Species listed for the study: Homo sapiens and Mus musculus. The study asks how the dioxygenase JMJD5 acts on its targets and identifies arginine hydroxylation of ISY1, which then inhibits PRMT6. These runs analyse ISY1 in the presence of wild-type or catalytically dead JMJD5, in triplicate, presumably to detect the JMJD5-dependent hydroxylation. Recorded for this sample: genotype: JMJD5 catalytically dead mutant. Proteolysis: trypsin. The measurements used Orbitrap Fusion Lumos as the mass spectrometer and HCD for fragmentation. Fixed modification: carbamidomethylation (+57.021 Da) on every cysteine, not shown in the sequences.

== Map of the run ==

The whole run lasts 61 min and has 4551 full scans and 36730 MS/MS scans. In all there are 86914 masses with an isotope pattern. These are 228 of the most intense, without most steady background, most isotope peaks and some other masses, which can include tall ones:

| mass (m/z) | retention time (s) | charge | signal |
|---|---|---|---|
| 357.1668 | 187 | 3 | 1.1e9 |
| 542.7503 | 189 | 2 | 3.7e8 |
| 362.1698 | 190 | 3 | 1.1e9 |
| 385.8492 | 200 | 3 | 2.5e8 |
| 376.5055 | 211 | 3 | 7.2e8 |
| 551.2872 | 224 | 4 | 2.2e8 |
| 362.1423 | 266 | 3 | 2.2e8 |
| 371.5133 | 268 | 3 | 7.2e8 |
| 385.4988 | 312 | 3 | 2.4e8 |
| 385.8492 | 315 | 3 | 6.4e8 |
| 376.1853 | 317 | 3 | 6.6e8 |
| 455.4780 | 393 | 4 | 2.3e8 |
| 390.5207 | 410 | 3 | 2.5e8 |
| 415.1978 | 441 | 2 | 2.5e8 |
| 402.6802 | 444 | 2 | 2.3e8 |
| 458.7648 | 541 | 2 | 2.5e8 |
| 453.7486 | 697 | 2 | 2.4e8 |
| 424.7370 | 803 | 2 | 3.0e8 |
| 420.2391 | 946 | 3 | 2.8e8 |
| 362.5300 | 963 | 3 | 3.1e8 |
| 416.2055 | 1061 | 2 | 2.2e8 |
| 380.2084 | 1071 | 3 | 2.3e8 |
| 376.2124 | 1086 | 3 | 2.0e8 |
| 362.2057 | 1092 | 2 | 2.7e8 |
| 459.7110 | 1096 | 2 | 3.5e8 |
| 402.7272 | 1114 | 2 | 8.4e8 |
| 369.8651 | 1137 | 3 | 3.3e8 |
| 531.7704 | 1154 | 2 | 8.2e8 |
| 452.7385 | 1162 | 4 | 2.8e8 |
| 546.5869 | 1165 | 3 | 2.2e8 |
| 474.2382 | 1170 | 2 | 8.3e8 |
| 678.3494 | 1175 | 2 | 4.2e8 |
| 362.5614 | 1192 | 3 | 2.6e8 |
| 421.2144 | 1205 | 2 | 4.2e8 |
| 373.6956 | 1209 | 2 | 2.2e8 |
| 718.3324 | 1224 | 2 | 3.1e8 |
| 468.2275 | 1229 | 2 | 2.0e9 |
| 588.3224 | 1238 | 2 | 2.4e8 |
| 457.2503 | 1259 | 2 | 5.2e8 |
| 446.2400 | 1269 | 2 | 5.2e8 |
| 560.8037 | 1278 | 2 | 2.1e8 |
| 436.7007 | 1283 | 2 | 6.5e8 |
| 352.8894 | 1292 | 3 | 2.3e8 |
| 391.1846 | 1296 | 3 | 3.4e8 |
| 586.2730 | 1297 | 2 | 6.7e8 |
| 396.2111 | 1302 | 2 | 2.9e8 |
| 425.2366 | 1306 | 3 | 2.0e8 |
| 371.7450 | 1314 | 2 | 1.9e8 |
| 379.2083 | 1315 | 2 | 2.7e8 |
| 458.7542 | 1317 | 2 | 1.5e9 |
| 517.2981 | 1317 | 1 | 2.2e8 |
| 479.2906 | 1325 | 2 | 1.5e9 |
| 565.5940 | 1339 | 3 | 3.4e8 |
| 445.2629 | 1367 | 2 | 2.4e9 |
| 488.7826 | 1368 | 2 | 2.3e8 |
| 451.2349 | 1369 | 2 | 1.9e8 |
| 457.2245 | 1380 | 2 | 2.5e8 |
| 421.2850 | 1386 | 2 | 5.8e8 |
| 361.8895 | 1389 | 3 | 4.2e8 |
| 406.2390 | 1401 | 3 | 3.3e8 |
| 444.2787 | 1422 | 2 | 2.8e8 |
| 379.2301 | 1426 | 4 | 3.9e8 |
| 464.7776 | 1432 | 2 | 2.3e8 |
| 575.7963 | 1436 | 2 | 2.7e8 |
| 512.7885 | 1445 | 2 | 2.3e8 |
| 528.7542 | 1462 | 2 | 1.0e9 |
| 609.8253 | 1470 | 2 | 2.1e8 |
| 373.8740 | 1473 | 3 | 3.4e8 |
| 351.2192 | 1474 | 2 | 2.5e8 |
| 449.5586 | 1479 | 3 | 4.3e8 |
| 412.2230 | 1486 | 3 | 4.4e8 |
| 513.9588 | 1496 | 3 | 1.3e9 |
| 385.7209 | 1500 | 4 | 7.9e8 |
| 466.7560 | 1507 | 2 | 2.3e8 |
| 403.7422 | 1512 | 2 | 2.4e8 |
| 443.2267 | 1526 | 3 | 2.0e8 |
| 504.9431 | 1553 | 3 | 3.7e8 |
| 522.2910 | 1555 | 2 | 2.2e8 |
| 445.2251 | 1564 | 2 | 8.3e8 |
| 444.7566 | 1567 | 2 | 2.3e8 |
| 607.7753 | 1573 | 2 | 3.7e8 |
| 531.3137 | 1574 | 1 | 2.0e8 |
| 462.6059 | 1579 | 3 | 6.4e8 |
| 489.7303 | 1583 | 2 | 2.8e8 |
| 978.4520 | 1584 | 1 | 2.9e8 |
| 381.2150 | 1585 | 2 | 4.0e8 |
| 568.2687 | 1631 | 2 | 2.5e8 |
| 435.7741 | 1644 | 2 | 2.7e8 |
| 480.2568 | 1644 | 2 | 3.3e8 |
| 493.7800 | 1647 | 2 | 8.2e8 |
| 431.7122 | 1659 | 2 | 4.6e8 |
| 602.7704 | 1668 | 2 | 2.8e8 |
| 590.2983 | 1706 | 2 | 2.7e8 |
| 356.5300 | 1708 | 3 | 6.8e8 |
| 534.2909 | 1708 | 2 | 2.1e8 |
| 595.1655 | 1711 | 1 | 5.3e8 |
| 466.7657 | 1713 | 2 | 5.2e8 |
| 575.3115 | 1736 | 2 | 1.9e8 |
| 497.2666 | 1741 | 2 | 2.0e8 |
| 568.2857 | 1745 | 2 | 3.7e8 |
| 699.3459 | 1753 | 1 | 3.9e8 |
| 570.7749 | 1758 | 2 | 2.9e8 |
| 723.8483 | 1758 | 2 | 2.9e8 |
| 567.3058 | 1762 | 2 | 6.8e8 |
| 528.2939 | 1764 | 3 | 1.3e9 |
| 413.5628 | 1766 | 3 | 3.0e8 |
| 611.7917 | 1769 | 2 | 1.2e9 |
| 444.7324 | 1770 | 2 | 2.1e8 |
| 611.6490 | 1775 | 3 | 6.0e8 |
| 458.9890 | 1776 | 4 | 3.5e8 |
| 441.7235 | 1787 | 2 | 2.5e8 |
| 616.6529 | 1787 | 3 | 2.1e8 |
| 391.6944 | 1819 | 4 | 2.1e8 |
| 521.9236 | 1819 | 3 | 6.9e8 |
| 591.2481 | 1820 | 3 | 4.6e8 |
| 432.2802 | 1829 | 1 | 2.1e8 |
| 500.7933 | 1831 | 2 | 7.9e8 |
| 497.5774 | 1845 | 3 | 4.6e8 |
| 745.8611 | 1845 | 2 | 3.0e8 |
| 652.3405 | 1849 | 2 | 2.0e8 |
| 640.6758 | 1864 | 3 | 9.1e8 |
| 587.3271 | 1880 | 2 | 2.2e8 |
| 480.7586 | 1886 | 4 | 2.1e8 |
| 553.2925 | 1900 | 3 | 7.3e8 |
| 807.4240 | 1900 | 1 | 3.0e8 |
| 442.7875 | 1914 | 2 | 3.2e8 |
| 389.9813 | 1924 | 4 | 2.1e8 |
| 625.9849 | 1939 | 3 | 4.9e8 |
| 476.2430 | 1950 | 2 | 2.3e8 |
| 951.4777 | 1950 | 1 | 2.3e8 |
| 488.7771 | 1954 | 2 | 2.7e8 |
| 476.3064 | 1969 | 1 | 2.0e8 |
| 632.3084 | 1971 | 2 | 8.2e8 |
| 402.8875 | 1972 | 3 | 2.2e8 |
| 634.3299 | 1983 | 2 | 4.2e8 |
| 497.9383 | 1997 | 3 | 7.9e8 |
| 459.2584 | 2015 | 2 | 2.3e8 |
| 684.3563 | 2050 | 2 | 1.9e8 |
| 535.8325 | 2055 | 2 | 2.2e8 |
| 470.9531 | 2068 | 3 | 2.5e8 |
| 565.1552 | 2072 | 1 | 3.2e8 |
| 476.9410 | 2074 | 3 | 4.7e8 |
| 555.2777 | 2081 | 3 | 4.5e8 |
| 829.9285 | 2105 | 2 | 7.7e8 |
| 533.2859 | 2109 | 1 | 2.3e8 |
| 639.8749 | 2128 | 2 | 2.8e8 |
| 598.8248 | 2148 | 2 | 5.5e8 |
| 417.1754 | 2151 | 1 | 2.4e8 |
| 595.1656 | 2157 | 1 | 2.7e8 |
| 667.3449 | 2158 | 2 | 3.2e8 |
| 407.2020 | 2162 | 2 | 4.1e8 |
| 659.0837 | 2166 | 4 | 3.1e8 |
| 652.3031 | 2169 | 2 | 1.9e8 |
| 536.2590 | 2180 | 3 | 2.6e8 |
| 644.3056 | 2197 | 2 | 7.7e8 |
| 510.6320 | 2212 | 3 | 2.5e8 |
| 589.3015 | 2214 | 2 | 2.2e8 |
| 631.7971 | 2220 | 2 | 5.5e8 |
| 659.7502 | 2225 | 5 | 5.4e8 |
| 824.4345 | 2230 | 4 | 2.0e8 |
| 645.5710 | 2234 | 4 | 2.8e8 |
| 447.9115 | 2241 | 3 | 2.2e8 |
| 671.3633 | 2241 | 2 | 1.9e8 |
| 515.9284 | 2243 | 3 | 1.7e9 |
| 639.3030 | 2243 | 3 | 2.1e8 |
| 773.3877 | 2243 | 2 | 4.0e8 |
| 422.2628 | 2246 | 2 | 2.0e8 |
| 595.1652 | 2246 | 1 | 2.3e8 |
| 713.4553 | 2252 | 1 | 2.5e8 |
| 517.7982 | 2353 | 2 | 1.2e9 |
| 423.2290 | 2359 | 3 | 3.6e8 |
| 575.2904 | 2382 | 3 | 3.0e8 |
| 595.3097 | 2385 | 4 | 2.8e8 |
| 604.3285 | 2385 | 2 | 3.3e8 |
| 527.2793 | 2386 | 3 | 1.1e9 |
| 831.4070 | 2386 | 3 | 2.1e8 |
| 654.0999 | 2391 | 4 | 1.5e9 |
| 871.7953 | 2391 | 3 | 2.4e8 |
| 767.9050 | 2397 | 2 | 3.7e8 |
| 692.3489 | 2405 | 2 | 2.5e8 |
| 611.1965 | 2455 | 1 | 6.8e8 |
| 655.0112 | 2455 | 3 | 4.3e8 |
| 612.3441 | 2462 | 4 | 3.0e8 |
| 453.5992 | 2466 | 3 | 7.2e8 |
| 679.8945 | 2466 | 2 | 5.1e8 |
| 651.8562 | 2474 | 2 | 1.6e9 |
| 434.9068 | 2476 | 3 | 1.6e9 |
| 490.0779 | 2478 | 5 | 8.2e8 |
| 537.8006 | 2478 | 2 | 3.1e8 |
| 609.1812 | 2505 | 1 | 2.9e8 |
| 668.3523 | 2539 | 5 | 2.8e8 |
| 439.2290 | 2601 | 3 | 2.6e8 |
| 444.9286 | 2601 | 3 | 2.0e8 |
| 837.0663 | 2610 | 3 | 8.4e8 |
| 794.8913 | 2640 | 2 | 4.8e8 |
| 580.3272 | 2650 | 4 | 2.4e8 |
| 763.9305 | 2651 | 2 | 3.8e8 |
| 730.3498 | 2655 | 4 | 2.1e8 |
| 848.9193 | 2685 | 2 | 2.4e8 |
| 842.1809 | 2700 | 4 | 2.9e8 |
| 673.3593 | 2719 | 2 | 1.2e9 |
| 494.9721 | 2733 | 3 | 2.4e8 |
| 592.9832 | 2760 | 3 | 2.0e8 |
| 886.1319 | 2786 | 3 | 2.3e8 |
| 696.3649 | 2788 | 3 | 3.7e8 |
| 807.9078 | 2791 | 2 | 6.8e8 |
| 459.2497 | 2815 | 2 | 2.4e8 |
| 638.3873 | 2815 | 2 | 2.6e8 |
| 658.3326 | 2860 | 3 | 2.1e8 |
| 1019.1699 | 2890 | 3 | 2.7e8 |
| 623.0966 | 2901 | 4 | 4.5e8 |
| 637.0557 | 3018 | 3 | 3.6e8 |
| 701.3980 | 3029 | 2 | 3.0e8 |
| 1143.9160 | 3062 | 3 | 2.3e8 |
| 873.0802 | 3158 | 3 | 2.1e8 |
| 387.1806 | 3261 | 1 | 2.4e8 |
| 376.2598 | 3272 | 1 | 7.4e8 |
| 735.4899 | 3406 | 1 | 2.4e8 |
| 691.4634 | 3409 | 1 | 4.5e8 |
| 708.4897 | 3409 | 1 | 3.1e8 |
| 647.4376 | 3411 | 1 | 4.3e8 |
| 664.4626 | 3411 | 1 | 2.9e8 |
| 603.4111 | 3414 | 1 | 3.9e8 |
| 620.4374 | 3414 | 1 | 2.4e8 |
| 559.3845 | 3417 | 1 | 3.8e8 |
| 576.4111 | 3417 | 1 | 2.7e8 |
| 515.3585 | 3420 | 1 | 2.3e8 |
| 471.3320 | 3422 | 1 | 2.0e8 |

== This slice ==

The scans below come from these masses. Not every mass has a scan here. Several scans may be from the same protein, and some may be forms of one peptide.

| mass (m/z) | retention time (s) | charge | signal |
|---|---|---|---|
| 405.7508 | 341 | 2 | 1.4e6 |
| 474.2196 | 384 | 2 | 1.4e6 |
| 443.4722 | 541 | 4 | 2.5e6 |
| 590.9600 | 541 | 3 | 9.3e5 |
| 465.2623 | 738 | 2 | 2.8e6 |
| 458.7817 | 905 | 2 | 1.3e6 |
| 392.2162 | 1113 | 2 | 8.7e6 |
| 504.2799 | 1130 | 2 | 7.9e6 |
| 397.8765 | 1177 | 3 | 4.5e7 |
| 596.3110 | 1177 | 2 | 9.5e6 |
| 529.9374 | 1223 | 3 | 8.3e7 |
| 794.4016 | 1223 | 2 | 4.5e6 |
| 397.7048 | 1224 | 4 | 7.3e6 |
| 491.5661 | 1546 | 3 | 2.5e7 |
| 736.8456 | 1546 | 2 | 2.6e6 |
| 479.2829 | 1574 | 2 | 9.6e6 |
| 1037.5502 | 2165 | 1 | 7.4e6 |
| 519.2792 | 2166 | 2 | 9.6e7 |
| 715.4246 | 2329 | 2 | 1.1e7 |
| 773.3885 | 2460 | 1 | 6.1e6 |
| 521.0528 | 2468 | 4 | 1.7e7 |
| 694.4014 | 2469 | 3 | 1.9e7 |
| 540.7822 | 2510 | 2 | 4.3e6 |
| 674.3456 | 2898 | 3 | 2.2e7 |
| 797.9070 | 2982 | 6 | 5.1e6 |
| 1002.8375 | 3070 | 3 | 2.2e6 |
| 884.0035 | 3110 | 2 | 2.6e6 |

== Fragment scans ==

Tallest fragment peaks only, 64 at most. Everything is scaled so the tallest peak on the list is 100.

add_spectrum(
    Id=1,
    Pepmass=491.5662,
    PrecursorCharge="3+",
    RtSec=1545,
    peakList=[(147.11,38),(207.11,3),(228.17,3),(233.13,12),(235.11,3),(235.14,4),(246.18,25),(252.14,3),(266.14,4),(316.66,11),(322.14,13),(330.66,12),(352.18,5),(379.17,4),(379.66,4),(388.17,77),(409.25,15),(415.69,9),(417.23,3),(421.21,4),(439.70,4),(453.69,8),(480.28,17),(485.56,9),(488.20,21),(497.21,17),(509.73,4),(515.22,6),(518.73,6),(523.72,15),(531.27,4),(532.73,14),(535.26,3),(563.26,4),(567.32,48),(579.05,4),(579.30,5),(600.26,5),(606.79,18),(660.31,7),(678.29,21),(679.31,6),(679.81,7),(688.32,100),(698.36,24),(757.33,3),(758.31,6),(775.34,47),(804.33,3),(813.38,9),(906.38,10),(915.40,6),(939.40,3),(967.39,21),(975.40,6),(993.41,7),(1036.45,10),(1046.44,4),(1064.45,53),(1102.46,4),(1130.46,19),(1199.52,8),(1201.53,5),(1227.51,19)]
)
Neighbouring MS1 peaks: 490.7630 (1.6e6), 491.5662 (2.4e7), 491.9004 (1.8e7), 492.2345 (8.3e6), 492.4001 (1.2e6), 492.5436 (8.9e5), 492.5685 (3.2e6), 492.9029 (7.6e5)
Candidate: PYRNEDMSAYVK
Probability correct: 99%
Annotated peaks:
y11²⁺ 688.32
b6²⁺ 388.17
b9 1064.45
y5 567.32
b6 775.34
y1 147.11
y2 246.18
y6 698.36
b8-H2O²⁺ 488.20
b10 1227.51
y10²⁺ 606.79
y4 480.28
b8²⁺ 497.21
y3 409.25
b9-H2O²⁺ 523.72
b9²⁺ 532.73
int SAY 322.14
b5²⁺ 330.66
a2 233.13
b7 906.38
a9 1036.45
p-H2O³⁺ 485.56
y7 813.38
b7²⁺ 453.69
a10 1199.52
b5 660.31
b8 993.41
y11-NH3²⁺ 679.81
y11-H2O²⁺ 679.31
b6-NH3 758.31
b8-H2O 975.40
int RNED 515.22
b4 531.27
b9-H2O 1046.44
int YRNE 563.26
b4²⁺ 266.14
b6-H2O²⁺ 379.17
b6-NH3²⁺ 379.66
int SAYV 421.21
y2-H2O 228.17
b6-H2O 757.33
b3 417.23
int AY 235.11
int AY-CO 207.11

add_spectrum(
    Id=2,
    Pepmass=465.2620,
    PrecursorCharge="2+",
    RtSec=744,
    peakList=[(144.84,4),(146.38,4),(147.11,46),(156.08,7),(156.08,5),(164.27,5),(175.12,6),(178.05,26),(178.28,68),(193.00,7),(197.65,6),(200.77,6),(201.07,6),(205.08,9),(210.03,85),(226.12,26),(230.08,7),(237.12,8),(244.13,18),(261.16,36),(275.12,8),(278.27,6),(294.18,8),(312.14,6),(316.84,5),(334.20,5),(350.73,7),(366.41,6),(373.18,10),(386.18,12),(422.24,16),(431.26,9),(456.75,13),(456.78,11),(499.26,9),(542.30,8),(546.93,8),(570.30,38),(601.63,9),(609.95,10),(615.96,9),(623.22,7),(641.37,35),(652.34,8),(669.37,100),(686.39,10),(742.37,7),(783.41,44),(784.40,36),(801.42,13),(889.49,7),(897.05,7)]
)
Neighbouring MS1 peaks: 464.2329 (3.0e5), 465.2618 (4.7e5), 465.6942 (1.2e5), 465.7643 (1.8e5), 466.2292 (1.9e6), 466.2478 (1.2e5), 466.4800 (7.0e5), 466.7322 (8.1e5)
Candidate: NDRLAVNK
Probability correct: 99%
Annotated peaks:
b6 669.37
y1 147.11
b7 783.41
b5 570.30
y2 261.16
a6 641.37
y2-NH3 244.13
p-NH3²⁺ 456.75
b3 386.18
y4 431.26
b4 499.26
a5 542.30
b6-NH3 652.34
y6²⁺ 350.73
b2 230.08

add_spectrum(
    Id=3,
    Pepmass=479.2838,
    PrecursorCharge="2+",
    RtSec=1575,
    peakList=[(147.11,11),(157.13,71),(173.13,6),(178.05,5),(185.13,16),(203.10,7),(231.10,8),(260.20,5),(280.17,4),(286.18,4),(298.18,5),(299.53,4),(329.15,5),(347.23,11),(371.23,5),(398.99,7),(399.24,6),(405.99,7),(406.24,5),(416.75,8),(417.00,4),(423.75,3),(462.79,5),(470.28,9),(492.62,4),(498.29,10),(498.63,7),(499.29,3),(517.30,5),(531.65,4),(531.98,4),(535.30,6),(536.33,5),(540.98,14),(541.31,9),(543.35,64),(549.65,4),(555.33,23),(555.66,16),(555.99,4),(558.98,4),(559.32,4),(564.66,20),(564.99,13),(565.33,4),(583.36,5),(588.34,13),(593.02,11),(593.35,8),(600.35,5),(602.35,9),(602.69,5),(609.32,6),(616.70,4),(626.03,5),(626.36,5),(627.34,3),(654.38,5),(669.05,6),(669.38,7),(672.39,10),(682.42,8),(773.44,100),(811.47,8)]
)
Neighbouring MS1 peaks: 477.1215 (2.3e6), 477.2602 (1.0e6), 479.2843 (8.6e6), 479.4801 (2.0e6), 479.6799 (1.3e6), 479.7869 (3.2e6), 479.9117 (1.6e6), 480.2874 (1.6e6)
Candidate: AITEPVTVK
Probability correct: 98%
Annotated peaks:
y7 773.44
a2 157.13
y5 543.35
b2 185.13
y1 147.11
y3 347.23
y6 672.39
p-H2O²⁺ 470.28
int TE 231.10
int TE-CO 203.10
int PVT 298.18
y6-H2O 654.38
int PVT-H2O 280.17
b3 286.18

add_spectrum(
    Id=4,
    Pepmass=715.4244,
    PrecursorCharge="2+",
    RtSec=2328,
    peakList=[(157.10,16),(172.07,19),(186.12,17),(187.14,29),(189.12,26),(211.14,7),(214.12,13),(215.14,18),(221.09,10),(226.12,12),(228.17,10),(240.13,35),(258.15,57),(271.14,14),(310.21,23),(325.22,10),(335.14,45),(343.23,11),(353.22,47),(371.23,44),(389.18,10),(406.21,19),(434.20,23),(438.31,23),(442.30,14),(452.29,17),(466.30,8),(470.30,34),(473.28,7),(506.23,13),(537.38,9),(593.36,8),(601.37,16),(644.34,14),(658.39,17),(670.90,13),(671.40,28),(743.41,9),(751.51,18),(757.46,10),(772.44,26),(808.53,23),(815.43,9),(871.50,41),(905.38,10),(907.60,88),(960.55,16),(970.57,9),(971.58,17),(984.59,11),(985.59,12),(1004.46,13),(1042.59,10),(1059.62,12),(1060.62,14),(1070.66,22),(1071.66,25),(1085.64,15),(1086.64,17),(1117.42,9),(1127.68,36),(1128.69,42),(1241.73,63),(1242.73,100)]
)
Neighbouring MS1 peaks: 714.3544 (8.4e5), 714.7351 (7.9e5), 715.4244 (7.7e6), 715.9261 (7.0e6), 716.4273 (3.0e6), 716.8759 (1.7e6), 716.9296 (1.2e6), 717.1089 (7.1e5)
Candidate: GVTIVKPIVYGNVA
Probability correct: 99%
Annotated peaks:
b9 907.60
b12 1241.73
b3 258.15
b4-H2O 353.22
int YGN 335.14
b4 371.23
b11 13C 1128.69
b11 1127.68
b3-H2O 240.13
b5 470.30
int TI-CO 187.14
y2 189.12
b10 13C 1071.66
b8 808.53
int IVKP 438.31
int PIV 310.21
int VYGN 434.20
b10 1070.66
int GN 172.07
int TI 215.14
b5-H2O 452.29
int NV-CO 186.12
y9 960.55
b2 157.10
a5 442.30
int GNV 271.14
y10 13C 1060.62
int PIVYGN 644.34
int NV 214.12
y5-NH3 506.23
b13²⁺ 670.90
y10 1059.62
a4 343.23
y10-NH3 1042.59
int VK 228.17
int YG 221.09
int VKP 325.22
y8-NH3 815.43
int PI 211.14
int PIVY 473.28

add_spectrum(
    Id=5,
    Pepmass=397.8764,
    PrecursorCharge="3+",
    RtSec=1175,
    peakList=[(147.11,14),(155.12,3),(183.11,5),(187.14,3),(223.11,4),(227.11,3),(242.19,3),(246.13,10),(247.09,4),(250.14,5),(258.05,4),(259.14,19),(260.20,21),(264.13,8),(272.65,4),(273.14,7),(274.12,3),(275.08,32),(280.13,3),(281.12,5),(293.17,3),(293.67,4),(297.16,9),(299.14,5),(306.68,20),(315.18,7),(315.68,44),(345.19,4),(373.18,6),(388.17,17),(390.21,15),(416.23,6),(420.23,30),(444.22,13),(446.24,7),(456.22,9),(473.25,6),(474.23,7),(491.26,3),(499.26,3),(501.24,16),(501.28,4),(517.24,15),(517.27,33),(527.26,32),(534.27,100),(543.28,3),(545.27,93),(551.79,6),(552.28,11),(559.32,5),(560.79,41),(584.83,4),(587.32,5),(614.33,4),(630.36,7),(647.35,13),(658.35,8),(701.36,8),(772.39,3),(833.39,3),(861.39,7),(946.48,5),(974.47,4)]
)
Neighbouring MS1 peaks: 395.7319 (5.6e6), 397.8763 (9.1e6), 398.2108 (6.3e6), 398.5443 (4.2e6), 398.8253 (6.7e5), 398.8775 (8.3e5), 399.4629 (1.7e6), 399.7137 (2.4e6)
Candidate: ASRETINCLK
Probability correct: 99%
Annotated peaks:
y4 534.27
b5 545.27
y9²⁺ 560.79
y8²⁺ 517.27
int NC 275.08
b5-H2O 527.26
y3 420.23
y2 260.20
int INC 388.17
y4-NH3 517.24
y1 147.11
b4 444.22
y5 647.35
y9-NH3²⁺ 552.28
int CL-CO 246.13
b6 658.35
b5-H2O²⁺ 264.13
int SRET 474.23
b5²⁺ 273.14
a6 630.36
b3 315.18
a4 416.23
int SRE 373.18
y9-H2O²⁺ 551.79
y8³⁺ 345.19
int NC-CO 247.09
int CL 274.12
y2-H2O 242.19
b7 772.39

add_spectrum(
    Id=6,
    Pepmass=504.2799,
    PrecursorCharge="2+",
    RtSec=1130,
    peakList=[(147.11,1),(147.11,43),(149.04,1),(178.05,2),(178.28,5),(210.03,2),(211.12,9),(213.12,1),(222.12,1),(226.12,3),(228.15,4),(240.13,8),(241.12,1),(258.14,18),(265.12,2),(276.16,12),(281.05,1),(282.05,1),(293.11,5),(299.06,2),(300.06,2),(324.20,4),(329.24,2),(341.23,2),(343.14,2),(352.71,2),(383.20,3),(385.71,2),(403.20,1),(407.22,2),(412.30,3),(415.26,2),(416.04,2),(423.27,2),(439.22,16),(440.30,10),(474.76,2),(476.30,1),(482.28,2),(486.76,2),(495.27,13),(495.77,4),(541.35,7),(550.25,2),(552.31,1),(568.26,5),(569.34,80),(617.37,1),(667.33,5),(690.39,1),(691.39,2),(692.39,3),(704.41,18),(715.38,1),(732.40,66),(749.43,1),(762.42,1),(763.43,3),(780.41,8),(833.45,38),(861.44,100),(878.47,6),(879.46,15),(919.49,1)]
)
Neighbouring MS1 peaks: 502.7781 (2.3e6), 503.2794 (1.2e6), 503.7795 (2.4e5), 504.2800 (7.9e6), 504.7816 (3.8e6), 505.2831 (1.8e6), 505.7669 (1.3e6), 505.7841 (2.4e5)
Candidate: ARIVEYEK
Probability correct: 99%
Annotated peaks:
b7 861.44
b5 569.34
b6 732.40
y1 147.11
a7 833.45
y2-H2O 258.14
a6 704.41
y3 439.22
p-H2O²⁺ 495.27
y2 276.16
b4 440.30
b2-NH3 211.12
y6 780.41
a5 541.35
y4 568.26
y5 667.33
int EY 293.11
b2 228.15
p-NH3²⁺ 495.77
b3-NH3 324.20
a4 412.30
int EY-CO 265.12
b3 341.23
y4-H2O 550.25
b4-NH3 423.27
y7-NH3 919.49
b5-NH3 552.31
b6-NH3 715.38

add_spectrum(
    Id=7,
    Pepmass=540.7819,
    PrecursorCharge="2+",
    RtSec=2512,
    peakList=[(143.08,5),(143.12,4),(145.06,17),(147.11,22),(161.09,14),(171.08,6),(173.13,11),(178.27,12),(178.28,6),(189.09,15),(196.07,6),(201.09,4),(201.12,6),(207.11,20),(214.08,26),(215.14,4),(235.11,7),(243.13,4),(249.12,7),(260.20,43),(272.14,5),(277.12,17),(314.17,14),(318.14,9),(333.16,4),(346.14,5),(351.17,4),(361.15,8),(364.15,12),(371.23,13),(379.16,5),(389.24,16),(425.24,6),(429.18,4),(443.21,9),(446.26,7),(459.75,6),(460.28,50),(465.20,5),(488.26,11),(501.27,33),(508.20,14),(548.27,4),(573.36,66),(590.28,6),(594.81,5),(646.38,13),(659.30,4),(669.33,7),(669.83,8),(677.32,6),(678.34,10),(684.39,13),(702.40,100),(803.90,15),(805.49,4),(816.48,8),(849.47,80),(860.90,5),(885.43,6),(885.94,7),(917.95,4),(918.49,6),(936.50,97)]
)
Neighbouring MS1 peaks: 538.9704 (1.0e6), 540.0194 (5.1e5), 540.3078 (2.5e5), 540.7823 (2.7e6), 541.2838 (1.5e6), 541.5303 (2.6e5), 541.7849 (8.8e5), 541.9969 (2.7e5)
Candidate: (+43.01)-TSFEIAELK
Probability correct: 90%
Annotated peaks:
y6 702.40
y8 936.50
y7 849.47
y5 573.36
y4 460.28
y2 260.20
b2-H2O 214.08
y1 147.11
int SF-CO 207.11
int FE 277.12
b1 145.06
y3 389.24
b4 508.20
int EIA 314.17
y6-H2O 684.39
y3-H2O 371.23
int SFE 364.15
int EIAE 443.21
b3-H2O 361.15
int FE-CO 249.12
int SF 235.11
y8-H2O 918.49
y8-H2O²⁺ 459.75
y7²⁺ 425.24
int SFE-H2O 346.14
b3 379.16
int EI 243.13
int EI-CO 215.14
int AE 201.09
a3 351.17

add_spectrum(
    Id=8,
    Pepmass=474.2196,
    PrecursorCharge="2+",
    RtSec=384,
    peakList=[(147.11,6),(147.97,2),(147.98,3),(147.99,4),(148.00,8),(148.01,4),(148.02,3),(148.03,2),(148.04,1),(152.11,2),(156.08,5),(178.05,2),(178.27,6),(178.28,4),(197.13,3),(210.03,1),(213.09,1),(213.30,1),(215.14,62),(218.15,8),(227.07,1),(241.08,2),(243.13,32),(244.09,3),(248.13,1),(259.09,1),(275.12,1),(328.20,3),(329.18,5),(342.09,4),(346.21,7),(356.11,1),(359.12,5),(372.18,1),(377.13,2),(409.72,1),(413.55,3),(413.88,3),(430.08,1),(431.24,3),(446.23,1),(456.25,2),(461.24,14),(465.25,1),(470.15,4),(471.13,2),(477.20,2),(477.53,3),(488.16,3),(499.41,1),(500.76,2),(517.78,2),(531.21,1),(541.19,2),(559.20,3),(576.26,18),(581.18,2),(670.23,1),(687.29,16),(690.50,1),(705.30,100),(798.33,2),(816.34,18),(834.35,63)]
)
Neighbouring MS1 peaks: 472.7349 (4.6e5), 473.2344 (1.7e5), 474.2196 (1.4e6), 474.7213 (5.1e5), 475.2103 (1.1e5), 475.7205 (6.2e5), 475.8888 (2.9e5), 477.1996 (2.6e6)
Candidate: LEEDDQAK
Probability correct: 99%
Annotated peaks:
y6 705.30
y7 834.35
a2 215.14
b2 243.13
y5 576.26
y7-H2O 816.34
y6-H2O 687.29
y4 461.24
y2 218.15
y3 346.21
y1 147.11
y3-NH3 329.18
int DDQ 359.12
int EDDQ 488.16
y3-H2O 328.20
int DQ 244.09
int EE-H2O 241.08
int EE 259.09
b3 372.18

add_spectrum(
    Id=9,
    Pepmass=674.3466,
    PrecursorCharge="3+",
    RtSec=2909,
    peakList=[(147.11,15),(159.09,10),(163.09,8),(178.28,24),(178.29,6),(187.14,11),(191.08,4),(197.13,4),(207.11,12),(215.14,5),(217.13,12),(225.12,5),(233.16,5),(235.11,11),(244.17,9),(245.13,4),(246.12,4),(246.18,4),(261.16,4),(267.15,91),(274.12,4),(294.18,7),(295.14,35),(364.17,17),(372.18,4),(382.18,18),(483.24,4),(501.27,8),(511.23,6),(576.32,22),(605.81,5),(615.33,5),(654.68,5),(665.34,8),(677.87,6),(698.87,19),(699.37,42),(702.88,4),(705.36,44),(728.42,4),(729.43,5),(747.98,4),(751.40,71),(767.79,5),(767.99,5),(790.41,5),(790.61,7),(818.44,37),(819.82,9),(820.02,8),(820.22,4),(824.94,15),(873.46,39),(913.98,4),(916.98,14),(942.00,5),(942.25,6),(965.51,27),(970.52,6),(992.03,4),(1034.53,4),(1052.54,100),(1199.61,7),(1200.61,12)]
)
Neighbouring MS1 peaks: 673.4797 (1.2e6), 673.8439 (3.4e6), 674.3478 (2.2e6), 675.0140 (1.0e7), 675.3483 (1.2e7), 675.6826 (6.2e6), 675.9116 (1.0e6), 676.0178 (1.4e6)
Candidate: no confident match
Part of the spectrum fits: FFSFIEGCLVK (2+, m/z 673.84): y1 147.11, y2 246.18, b2 295.14, b3 382.18, y5 576.32, y6 705.36, y7 818.44, y8 965.51, y9 1052.54, y10 1199.61

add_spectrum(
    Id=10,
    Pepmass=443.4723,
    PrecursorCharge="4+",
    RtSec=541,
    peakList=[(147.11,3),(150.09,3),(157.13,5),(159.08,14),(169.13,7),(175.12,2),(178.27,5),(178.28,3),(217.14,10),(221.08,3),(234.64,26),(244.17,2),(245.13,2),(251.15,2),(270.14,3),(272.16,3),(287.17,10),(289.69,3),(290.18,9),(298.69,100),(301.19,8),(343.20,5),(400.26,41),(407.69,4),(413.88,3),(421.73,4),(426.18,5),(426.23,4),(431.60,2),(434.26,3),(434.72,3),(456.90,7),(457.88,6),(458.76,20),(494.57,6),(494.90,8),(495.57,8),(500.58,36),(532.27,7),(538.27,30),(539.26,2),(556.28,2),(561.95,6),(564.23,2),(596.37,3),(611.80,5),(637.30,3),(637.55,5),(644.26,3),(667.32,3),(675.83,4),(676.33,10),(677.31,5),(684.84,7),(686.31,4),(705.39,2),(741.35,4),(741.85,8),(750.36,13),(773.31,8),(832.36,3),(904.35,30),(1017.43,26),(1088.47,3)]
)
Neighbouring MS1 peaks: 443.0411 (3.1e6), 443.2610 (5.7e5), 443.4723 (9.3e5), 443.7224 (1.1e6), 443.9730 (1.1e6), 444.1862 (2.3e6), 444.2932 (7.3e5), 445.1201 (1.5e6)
Candidate: SAIMEENERDHRRK
Probability correct: 99%
Annotated peaks:
y4²⁺ 298.69
y11³⁺ 500.58
y12³⁺ 538.27
b2 159.08
y11²⁺ 750.36
y10-NH3²⁺ 676.33
int IM-CO 217.14
y4-NH3²⁺ 290.18
y11-NH3²⁺ 741.85
y10³⁺ 456.90
y10²⁺ 684.84
y13³⁺ 561.95
y11-H2O²⁺ 741.35
y10-H2O²⁺ 675.83
b3 272.16
y6²⁺ 434.26
y1 147.11
y9³⁺ 413.88
y4 596.37
a3 244.17
int IM 245.13

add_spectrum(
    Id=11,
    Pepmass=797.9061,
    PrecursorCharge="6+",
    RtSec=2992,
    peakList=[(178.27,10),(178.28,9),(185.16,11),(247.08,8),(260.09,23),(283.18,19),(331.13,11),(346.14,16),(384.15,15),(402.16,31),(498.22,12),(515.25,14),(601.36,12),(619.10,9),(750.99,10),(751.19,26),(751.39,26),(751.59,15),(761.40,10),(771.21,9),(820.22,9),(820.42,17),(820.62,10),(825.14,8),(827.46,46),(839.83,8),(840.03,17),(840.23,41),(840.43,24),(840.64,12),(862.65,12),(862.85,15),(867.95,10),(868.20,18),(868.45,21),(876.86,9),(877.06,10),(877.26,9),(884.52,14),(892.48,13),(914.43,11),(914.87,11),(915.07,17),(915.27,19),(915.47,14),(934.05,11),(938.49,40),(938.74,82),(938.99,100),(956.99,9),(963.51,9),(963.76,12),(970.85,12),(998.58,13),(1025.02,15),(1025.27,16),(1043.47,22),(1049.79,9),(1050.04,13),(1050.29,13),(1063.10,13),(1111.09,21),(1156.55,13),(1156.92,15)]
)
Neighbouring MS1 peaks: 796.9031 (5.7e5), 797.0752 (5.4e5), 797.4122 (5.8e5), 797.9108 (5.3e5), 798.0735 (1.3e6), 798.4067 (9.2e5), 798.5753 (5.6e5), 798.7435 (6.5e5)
Candidate: not identified

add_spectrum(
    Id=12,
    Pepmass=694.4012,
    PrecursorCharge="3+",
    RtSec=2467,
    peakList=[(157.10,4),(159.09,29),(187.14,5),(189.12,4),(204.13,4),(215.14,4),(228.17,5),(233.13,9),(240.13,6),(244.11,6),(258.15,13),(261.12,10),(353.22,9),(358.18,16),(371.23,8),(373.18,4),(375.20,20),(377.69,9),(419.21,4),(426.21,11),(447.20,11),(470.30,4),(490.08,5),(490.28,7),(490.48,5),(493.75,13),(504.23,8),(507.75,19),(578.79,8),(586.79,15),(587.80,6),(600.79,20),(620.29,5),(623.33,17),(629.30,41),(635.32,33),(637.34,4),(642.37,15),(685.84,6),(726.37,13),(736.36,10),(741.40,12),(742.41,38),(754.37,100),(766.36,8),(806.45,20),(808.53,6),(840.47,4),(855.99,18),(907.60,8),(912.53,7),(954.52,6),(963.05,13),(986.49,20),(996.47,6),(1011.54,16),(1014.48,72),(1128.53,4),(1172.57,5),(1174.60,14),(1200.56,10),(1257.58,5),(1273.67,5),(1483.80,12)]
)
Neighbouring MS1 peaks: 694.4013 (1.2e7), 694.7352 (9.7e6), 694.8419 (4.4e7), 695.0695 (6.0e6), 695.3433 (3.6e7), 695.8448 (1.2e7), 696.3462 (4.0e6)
Compared with scan 4, the neutral mass is about 651.35 Da heavier. Shared peaks include that scan's b2, b3, b4, b5, b8 and b9. Moved by the same mass: scan 4's y2 to 840.47 (y7 here).
Candidate: GVTIVKPIVYGNVARYFGK
Probability correct: 99%
Annotated peaks:
y13²⁺ 742.41
y14²⁺ 806.45
y15²⁺ 855.99
y9 1011.54
y17³⁺ 642.37
y10 1174.60
y17²⁺ 963.05
b3 258.15
y13 1483.80
y6 741.40
b4-H2O 353.22
b9 907.60
b4 371.23
y16²⁺ 912.53
int VARY 490.28
b3-H2O 240.13
y8 954.52
y10²⁺ 587.80
b8 808.53
y11 1273.67
b5 470.30
b2 157.10
y2 204.13
y7 840.47
y11²⁺ 637.34

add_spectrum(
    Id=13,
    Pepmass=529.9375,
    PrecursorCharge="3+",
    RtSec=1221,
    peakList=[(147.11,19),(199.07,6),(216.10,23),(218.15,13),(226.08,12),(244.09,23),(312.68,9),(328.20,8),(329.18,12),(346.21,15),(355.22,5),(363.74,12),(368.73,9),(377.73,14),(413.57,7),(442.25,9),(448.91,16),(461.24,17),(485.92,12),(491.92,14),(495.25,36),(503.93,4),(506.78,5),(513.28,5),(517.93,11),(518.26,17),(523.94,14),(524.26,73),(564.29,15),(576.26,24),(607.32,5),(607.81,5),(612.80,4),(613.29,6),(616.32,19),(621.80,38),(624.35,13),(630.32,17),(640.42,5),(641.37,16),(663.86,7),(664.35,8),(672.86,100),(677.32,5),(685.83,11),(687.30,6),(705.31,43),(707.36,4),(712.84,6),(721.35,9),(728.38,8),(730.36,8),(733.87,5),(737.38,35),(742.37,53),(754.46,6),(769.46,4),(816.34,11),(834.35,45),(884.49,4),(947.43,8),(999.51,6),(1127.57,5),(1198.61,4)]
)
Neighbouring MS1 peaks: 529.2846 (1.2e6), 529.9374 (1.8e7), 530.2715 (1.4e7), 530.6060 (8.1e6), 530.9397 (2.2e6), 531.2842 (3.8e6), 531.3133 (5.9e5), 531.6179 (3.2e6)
Relative to scan 8, this peptide measures about 640.37 Da heavier. Recurring here: scan 8's y1, y2, y3, y4, y5, y6 and y7.
Candidate: NEIRKLEEDDQAK
Probability correct: 99%
Annotated peaks:
y11²⁺ 672.86
p-NH3³⁺ 524.26
y7 834.35
y6 705.31
b10²⁺ 621.80
y12²⁺ 737.38
y5 576.26
a2 216.10
b2 244.09
y10²⁺ 616.32
y1 147.11
y4 461.24
b5 641.37
y11³⁺ 448.91
y3 346.21
b9²⁺ 564.29
y12³⁺ 491.92
p-H2O³⁺ 523.94
b6²⁺ 377.73
y2 218.15
b5-NH3 624.35
a3 329.18
b2-H2O 226.08
b11²⁺ 685.83
y7-H2O 816.34
b6-H2O²⁺ 368.73
b7²⁺ 442.25
b5-NH3²⁺ 312.68
b12²⁺ 721.35
y12-H2O²⁺ 728.38
y11-NH3²⁺ 664.35
y3-H2O 328.20
y8 947.43
y11-H2O²⁺ 663.86
b6 754.46
b12-NH3²⁺ 712.84
y6-H2O 687.30
b10-NH3²⁺ 613.29
b4 513.28
b11-NH3²⁺ 677.32
b9 1127.57
b8²⁺ 506.78
y10-NH3²⁺ 607.81
y10-H2O²⁺ 607.32
b10-H2O²⁺ 612.80

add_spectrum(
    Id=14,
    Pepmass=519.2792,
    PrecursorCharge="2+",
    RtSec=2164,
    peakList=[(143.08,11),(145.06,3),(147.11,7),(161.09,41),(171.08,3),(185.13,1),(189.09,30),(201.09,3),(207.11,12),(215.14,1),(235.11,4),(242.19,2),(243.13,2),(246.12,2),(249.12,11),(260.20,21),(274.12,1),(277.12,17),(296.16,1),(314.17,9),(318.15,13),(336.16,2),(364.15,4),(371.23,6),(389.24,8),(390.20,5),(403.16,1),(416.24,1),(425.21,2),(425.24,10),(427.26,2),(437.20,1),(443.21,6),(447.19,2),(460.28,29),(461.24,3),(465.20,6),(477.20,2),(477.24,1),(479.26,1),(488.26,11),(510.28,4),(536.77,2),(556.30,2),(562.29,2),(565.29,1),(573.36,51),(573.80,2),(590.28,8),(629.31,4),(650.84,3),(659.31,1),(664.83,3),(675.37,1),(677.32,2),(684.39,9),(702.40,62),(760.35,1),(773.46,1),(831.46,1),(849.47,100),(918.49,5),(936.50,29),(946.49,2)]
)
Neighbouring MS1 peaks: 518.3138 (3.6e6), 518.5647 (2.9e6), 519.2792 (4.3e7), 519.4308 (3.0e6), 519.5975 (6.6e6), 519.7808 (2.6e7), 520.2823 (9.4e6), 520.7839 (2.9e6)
Against scan 7, this peptide measures about 43.01 Da lighter. Recurring here: scan 7's y2, y3, y4, y5, y6, y7, y7²⁺ and y8. Moved by the same mass: scan 7's b3 to 336.16, b4 to 465.20.
Candidate: TSFEIAELK
Probability correct: 99%
Annotated peaks:
y7 849.47
y6 702.40
y5 573.36
a2 161.09
b2 189.09
y8 936.50
y4 460.28
y2 260.20
int FE 277.12
b3-H2O 318.15
int SF-CO 207.11
int FE-CO 249.12
y7²⁺ 425.24
int EIA 314.17
y6-H2O 684.39
y3 389.24
y1 147.11
y3-H2O 371.23
int EIAE 443.21
b4 465.20
y8-H2O 918.49
int FEI 390.20
int SF 235.11
p-H2O²⁺ 510.28
int SFE 364.15
b2-H2O 171.08
int FEIA 461.24
int AE 201.09
b3 336.16
b4-H2O 447.19
int IAEL 427.26
y2-H2O 242.19
int EI 243.13
int EI-CO 215.14
y7-H2O²⁺ 416.24
int EIA-H2O 296.16
a4 437.20
b7-H2O 760.35
y7-H2O 831.46
int IA 185.13
int SFEI 477.24

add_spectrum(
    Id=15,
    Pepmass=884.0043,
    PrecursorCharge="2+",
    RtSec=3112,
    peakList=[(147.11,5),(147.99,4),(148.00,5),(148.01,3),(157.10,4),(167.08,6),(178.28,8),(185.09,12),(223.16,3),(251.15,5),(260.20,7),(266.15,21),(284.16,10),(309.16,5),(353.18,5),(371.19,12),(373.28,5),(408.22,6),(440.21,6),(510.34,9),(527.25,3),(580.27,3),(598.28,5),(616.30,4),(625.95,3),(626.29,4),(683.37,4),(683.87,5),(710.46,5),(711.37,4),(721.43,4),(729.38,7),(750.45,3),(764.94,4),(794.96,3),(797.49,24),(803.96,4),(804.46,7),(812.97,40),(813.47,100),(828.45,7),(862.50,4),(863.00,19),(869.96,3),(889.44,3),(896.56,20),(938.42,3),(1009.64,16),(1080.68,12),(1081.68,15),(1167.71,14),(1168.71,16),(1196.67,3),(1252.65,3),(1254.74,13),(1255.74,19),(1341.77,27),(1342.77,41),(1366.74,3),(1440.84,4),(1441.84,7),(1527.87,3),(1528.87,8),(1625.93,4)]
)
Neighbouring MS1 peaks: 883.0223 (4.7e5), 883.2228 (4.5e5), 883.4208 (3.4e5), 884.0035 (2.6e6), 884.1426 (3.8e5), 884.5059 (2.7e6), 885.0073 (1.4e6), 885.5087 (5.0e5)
Candidate: (+43.01)-VPSVSSSALVSSLHLLK
Probability correct: 90%
Annotated peaks:
y13 13C 1342.77
y16²⁺ 812.97
y13 1341.77
y7 797.49
int PSV-H2O 266.15
y8 896.56
y12 13C 1255.74
y9 1009.64
y11 13C 1168.71
y10 13C 1081.68
y11 1167.71
y12 1254.74
y10 1080.68
int PSVS 371.19
int PSV 284.16
y4 510.34
y14 13C 1441.84
y2 260.20
b4-H2O 408.22
b3-H2O 309.16
y1 147.11
y3 373.28
y6 710.46
y14 1440.84
y16-H2O²⁺ 803.96
y15 1527.87

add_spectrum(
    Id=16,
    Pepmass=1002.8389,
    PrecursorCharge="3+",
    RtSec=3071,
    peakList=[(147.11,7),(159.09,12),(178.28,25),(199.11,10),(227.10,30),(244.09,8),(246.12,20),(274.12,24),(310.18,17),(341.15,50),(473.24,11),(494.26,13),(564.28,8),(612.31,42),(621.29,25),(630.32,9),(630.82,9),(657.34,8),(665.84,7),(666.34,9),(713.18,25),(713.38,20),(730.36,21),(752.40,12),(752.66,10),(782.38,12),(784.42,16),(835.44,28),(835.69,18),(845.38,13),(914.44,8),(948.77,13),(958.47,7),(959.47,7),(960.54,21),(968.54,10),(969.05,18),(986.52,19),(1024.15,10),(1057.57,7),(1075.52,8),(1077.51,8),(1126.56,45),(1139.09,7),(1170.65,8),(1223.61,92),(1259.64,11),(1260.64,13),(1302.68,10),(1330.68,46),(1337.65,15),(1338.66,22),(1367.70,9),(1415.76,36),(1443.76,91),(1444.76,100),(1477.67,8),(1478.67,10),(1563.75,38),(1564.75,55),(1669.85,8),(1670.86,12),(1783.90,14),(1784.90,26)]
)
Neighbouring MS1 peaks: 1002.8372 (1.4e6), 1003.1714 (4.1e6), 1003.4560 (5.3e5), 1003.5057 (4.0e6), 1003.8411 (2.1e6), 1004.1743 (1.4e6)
Candidate: SWNETLTSRLAALPENPPAIDWAYYK
Probability correct: 99%
Annotated peaks:
b13 13C 1444.76
y10 1223.61
b13 1443.76
y13 13C 1564.75
int PEN 341.15
b12 1330.68
y9 1126.56
y10²⁺ 612.31
y13 1563.75
a13 1415.76
int PE 227.10
b16 13C 1784.90
b2 274.12
y11 13C 1338.66
y5 730.36
b13-H2O²⁺ 713.38
a2 246.12
y2 310.18
y11 1337.65
b16 1783.90
y6 845.38
b11 13C 1260.64
int PPAID 494.26
b15 13C 1670.86
y13²⁺ 782.38
imm(W) 159.09
b11 1259.64
y3 473.24
a12 1302.68
int PE-CO 199.11
b11²⁺ 13C 630.82
b11²⁺ 630.32
b12²⁺ 13C 666.34
b15 1669.85
b9 1075.52
int NE 244.09
b21²⁺ 1139.09
y1 147.11
y7 13C 959.47
y7 958.47
b12²⁺ 665.84

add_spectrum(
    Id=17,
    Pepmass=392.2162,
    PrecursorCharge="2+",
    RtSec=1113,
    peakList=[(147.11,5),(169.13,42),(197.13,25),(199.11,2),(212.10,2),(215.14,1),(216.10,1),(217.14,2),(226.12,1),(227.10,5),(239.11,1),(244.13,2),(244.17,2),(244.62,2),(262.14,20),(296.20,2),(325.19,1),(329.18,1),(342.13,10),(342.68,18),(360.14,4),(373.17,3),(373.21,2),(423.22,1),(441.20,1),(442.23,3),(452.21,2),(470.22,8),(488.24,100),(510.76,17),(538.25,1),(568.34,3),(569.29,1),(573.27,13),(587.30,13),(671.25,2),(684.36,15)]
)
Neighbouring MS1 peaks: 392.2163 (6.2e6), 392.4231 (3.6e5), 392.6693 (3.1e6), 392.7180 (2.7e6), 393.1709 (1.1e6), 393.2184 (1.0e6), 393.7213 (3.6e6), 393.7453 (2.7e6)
Candidate: VPVPEDK
Probability correct: 99%
Annotated peaks:
y4 488.24
a2 169.13
b2 197.13
y2 262.14
y6²⁺ 342.68
y6 684.36
y5 587.30
int PED 342.13
y4-H2O 470.22
int PE 227.10
y1 147.11
y3-H2O 373.17
y4²⁺ 244.62
int PE-CO 199.11
y2-H2O 244.13
b3 296.20
y5-H2O 569.29
int PVPE 423.22
int PVPED 538.25
int VPED 441.20

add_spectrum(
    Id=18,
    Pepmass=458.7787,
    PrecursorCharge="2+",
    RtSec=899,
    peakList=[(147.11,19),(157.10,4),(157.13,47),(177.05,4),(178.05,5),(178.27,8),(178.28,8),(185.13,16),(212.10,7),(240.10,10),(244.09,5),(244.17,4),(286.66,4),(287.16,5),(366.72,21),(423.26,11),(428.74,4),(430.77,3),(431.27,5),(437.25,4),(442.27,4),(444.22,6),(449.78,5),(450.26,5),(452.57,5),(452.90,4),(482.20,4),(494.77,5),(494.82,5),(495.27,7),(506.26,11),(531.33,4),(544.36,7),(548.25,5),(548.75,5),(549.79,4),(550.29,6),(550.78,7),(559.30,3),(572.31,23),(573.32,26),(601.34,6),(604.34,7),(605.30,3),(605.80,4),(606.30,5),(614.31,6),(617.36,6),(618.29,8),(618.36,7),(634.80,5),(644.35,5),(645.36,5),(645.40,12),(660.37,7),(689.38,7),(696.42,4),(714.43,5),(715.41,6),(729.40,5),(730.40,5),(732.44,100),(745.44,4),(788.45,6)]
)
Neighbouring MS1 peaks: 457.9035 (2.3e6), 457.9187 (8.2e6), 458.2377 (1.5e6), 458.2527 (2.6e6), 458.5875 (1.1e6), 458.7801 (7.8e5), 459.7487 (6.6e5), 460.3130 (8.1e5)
Candidate: no confident match

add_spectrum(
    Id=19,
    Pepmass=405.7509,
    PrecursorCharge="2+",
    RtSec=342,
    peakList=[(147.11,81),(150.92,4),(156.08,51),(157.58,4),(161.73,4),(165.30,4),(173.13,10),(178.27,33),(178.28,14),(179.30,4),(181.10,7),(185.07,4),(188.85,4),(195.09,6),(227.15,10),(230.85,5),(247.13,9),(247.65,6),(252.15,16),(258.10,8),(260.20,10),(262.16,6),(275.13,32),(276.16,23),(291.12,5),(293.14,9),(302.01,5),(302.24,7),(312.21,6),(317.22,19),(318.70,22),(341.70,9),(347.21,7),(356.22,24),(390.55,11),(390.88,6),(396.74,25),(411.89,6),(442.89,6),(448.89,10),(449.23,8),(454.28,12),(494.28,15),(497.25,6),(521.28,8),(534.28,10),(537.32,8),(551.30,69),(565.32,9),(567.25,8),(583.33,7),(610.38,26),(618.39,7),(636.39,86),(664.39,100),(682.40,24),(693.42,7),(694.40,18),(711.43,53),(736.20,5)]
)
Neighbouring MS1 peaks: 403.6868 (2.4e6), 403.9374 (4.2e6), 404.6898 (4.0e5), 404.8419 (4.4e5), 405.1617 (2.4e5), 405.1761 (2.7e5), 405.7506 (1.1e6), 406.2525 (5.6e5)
Candidate: VTRHGLK
Probability correct: 99%
Annotated peaks:
b6 664.39
a6 636.39
y1 147.11
b5 551.30
y6 711.43
y5 610.38
p-H2O²⁺ 396.74
y6²⁺ 356.22
b5²⁺ 276.16
y3 317.22
y6-NH3 694.40
b4 494.28
y4 454.28
b5-NH3 534.28
y2 260.20
a2 173.13
y6-H2O²⁺ 347.21
y6-H2O 693.42
b4²⁺ 247.65
int HG 195.09

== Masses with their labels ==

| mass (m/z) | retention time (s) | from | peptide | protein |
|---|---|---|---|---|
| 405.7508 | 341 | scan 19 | VTRHGLK | COPG1 |
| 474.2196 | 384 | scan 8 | LEEDDQAK | YEATS4 |
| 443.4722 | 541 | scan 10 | SAIMEENERDHRRK | ZBTB1 |
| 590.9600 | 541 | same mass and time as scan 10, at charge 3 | SAIMEENERDHRRK | ZBTB1 |
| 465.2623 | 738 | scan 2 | NDRLAVNK | COPG1 |
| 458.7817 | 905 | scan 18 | no label | - |
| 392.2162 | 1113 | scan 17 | VPVPEDK | ATP5PD |
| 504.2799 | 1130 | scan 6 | ARIVEYEK | ATP5PD |
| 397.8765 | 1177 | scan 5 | ASRETINCLK | YEATS4 |
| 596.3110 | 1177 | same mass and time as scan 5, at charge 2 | ASRETINCLK | YEATS4 |
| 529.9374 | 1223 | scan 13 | NEIRKLEEDDQAK | YEATS4 |
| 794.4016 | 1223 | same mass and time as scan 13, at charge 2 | NEIRKLEEDDQAK | YEATS4 |
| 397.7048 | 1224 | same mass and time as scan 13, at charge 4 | NEIRKLEEDDQAK | YEATS4 |
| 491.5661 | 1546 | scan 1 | PYRNEDMSAYVK | YEATS4 |
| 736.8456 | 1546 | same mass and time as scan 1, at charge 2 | PYRNEDMSAYVK | YEATS4 |
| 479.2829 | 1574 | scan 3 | AITEPVTVK | REL |
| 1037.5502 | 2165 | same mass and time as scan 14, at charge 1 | TSFEIAELK | YEATS4 |
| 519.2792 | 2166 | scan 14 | TSFEIAELK | YEATS4 |
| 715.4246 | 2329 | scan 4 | GVTIVKPIVYGNVA | YEATS4 |
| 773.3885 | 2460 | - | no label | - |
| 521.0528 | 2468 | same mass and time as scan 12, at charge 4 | GVTIVKPIVYGNVARYFGK | YEATS4 |
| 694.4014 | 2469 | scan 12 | GVTIVKPIVYGNVARYFGK | YEATS4 |
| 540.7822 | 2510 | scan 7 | (+43.01)-TSFEIAELK | YEATS4 |
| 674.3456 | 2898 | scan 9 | no label | - |
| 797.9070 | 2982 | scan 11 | no label | - |
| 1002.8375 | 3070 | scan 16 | SWNETLTSRLAALPENPPAIDWAYYK | ATP5PD |
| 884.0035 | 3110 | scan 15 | (+43.01)-VPSVSSSALVSSLHLLK | COPG1 |

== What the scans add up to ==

- Scans 1, 4, 5, 7, 8, 12, 13 and 14: 7 peptides of YEATS domain-containing protein 4 (YEATS4, O95619). These scans cover residues 18-36, 53-64, 190-198 and 203-225 of its 227 residues.
- Scans 2, 15 and 19: 3 peptides of Coatomer subunit gamma-1 (COPG1, Q9Y678). These scans cover residues 152-168, 206-213 and 218-224 of its 874 residues.
- Scans 6, 16 and 17: 3 peptides of ATP synthase peripheral stalk subunit d, mitochondrial (ATP5PD, O75947). These scans cover residues 33-58, 79-85 and 110-117 of its 161 residues.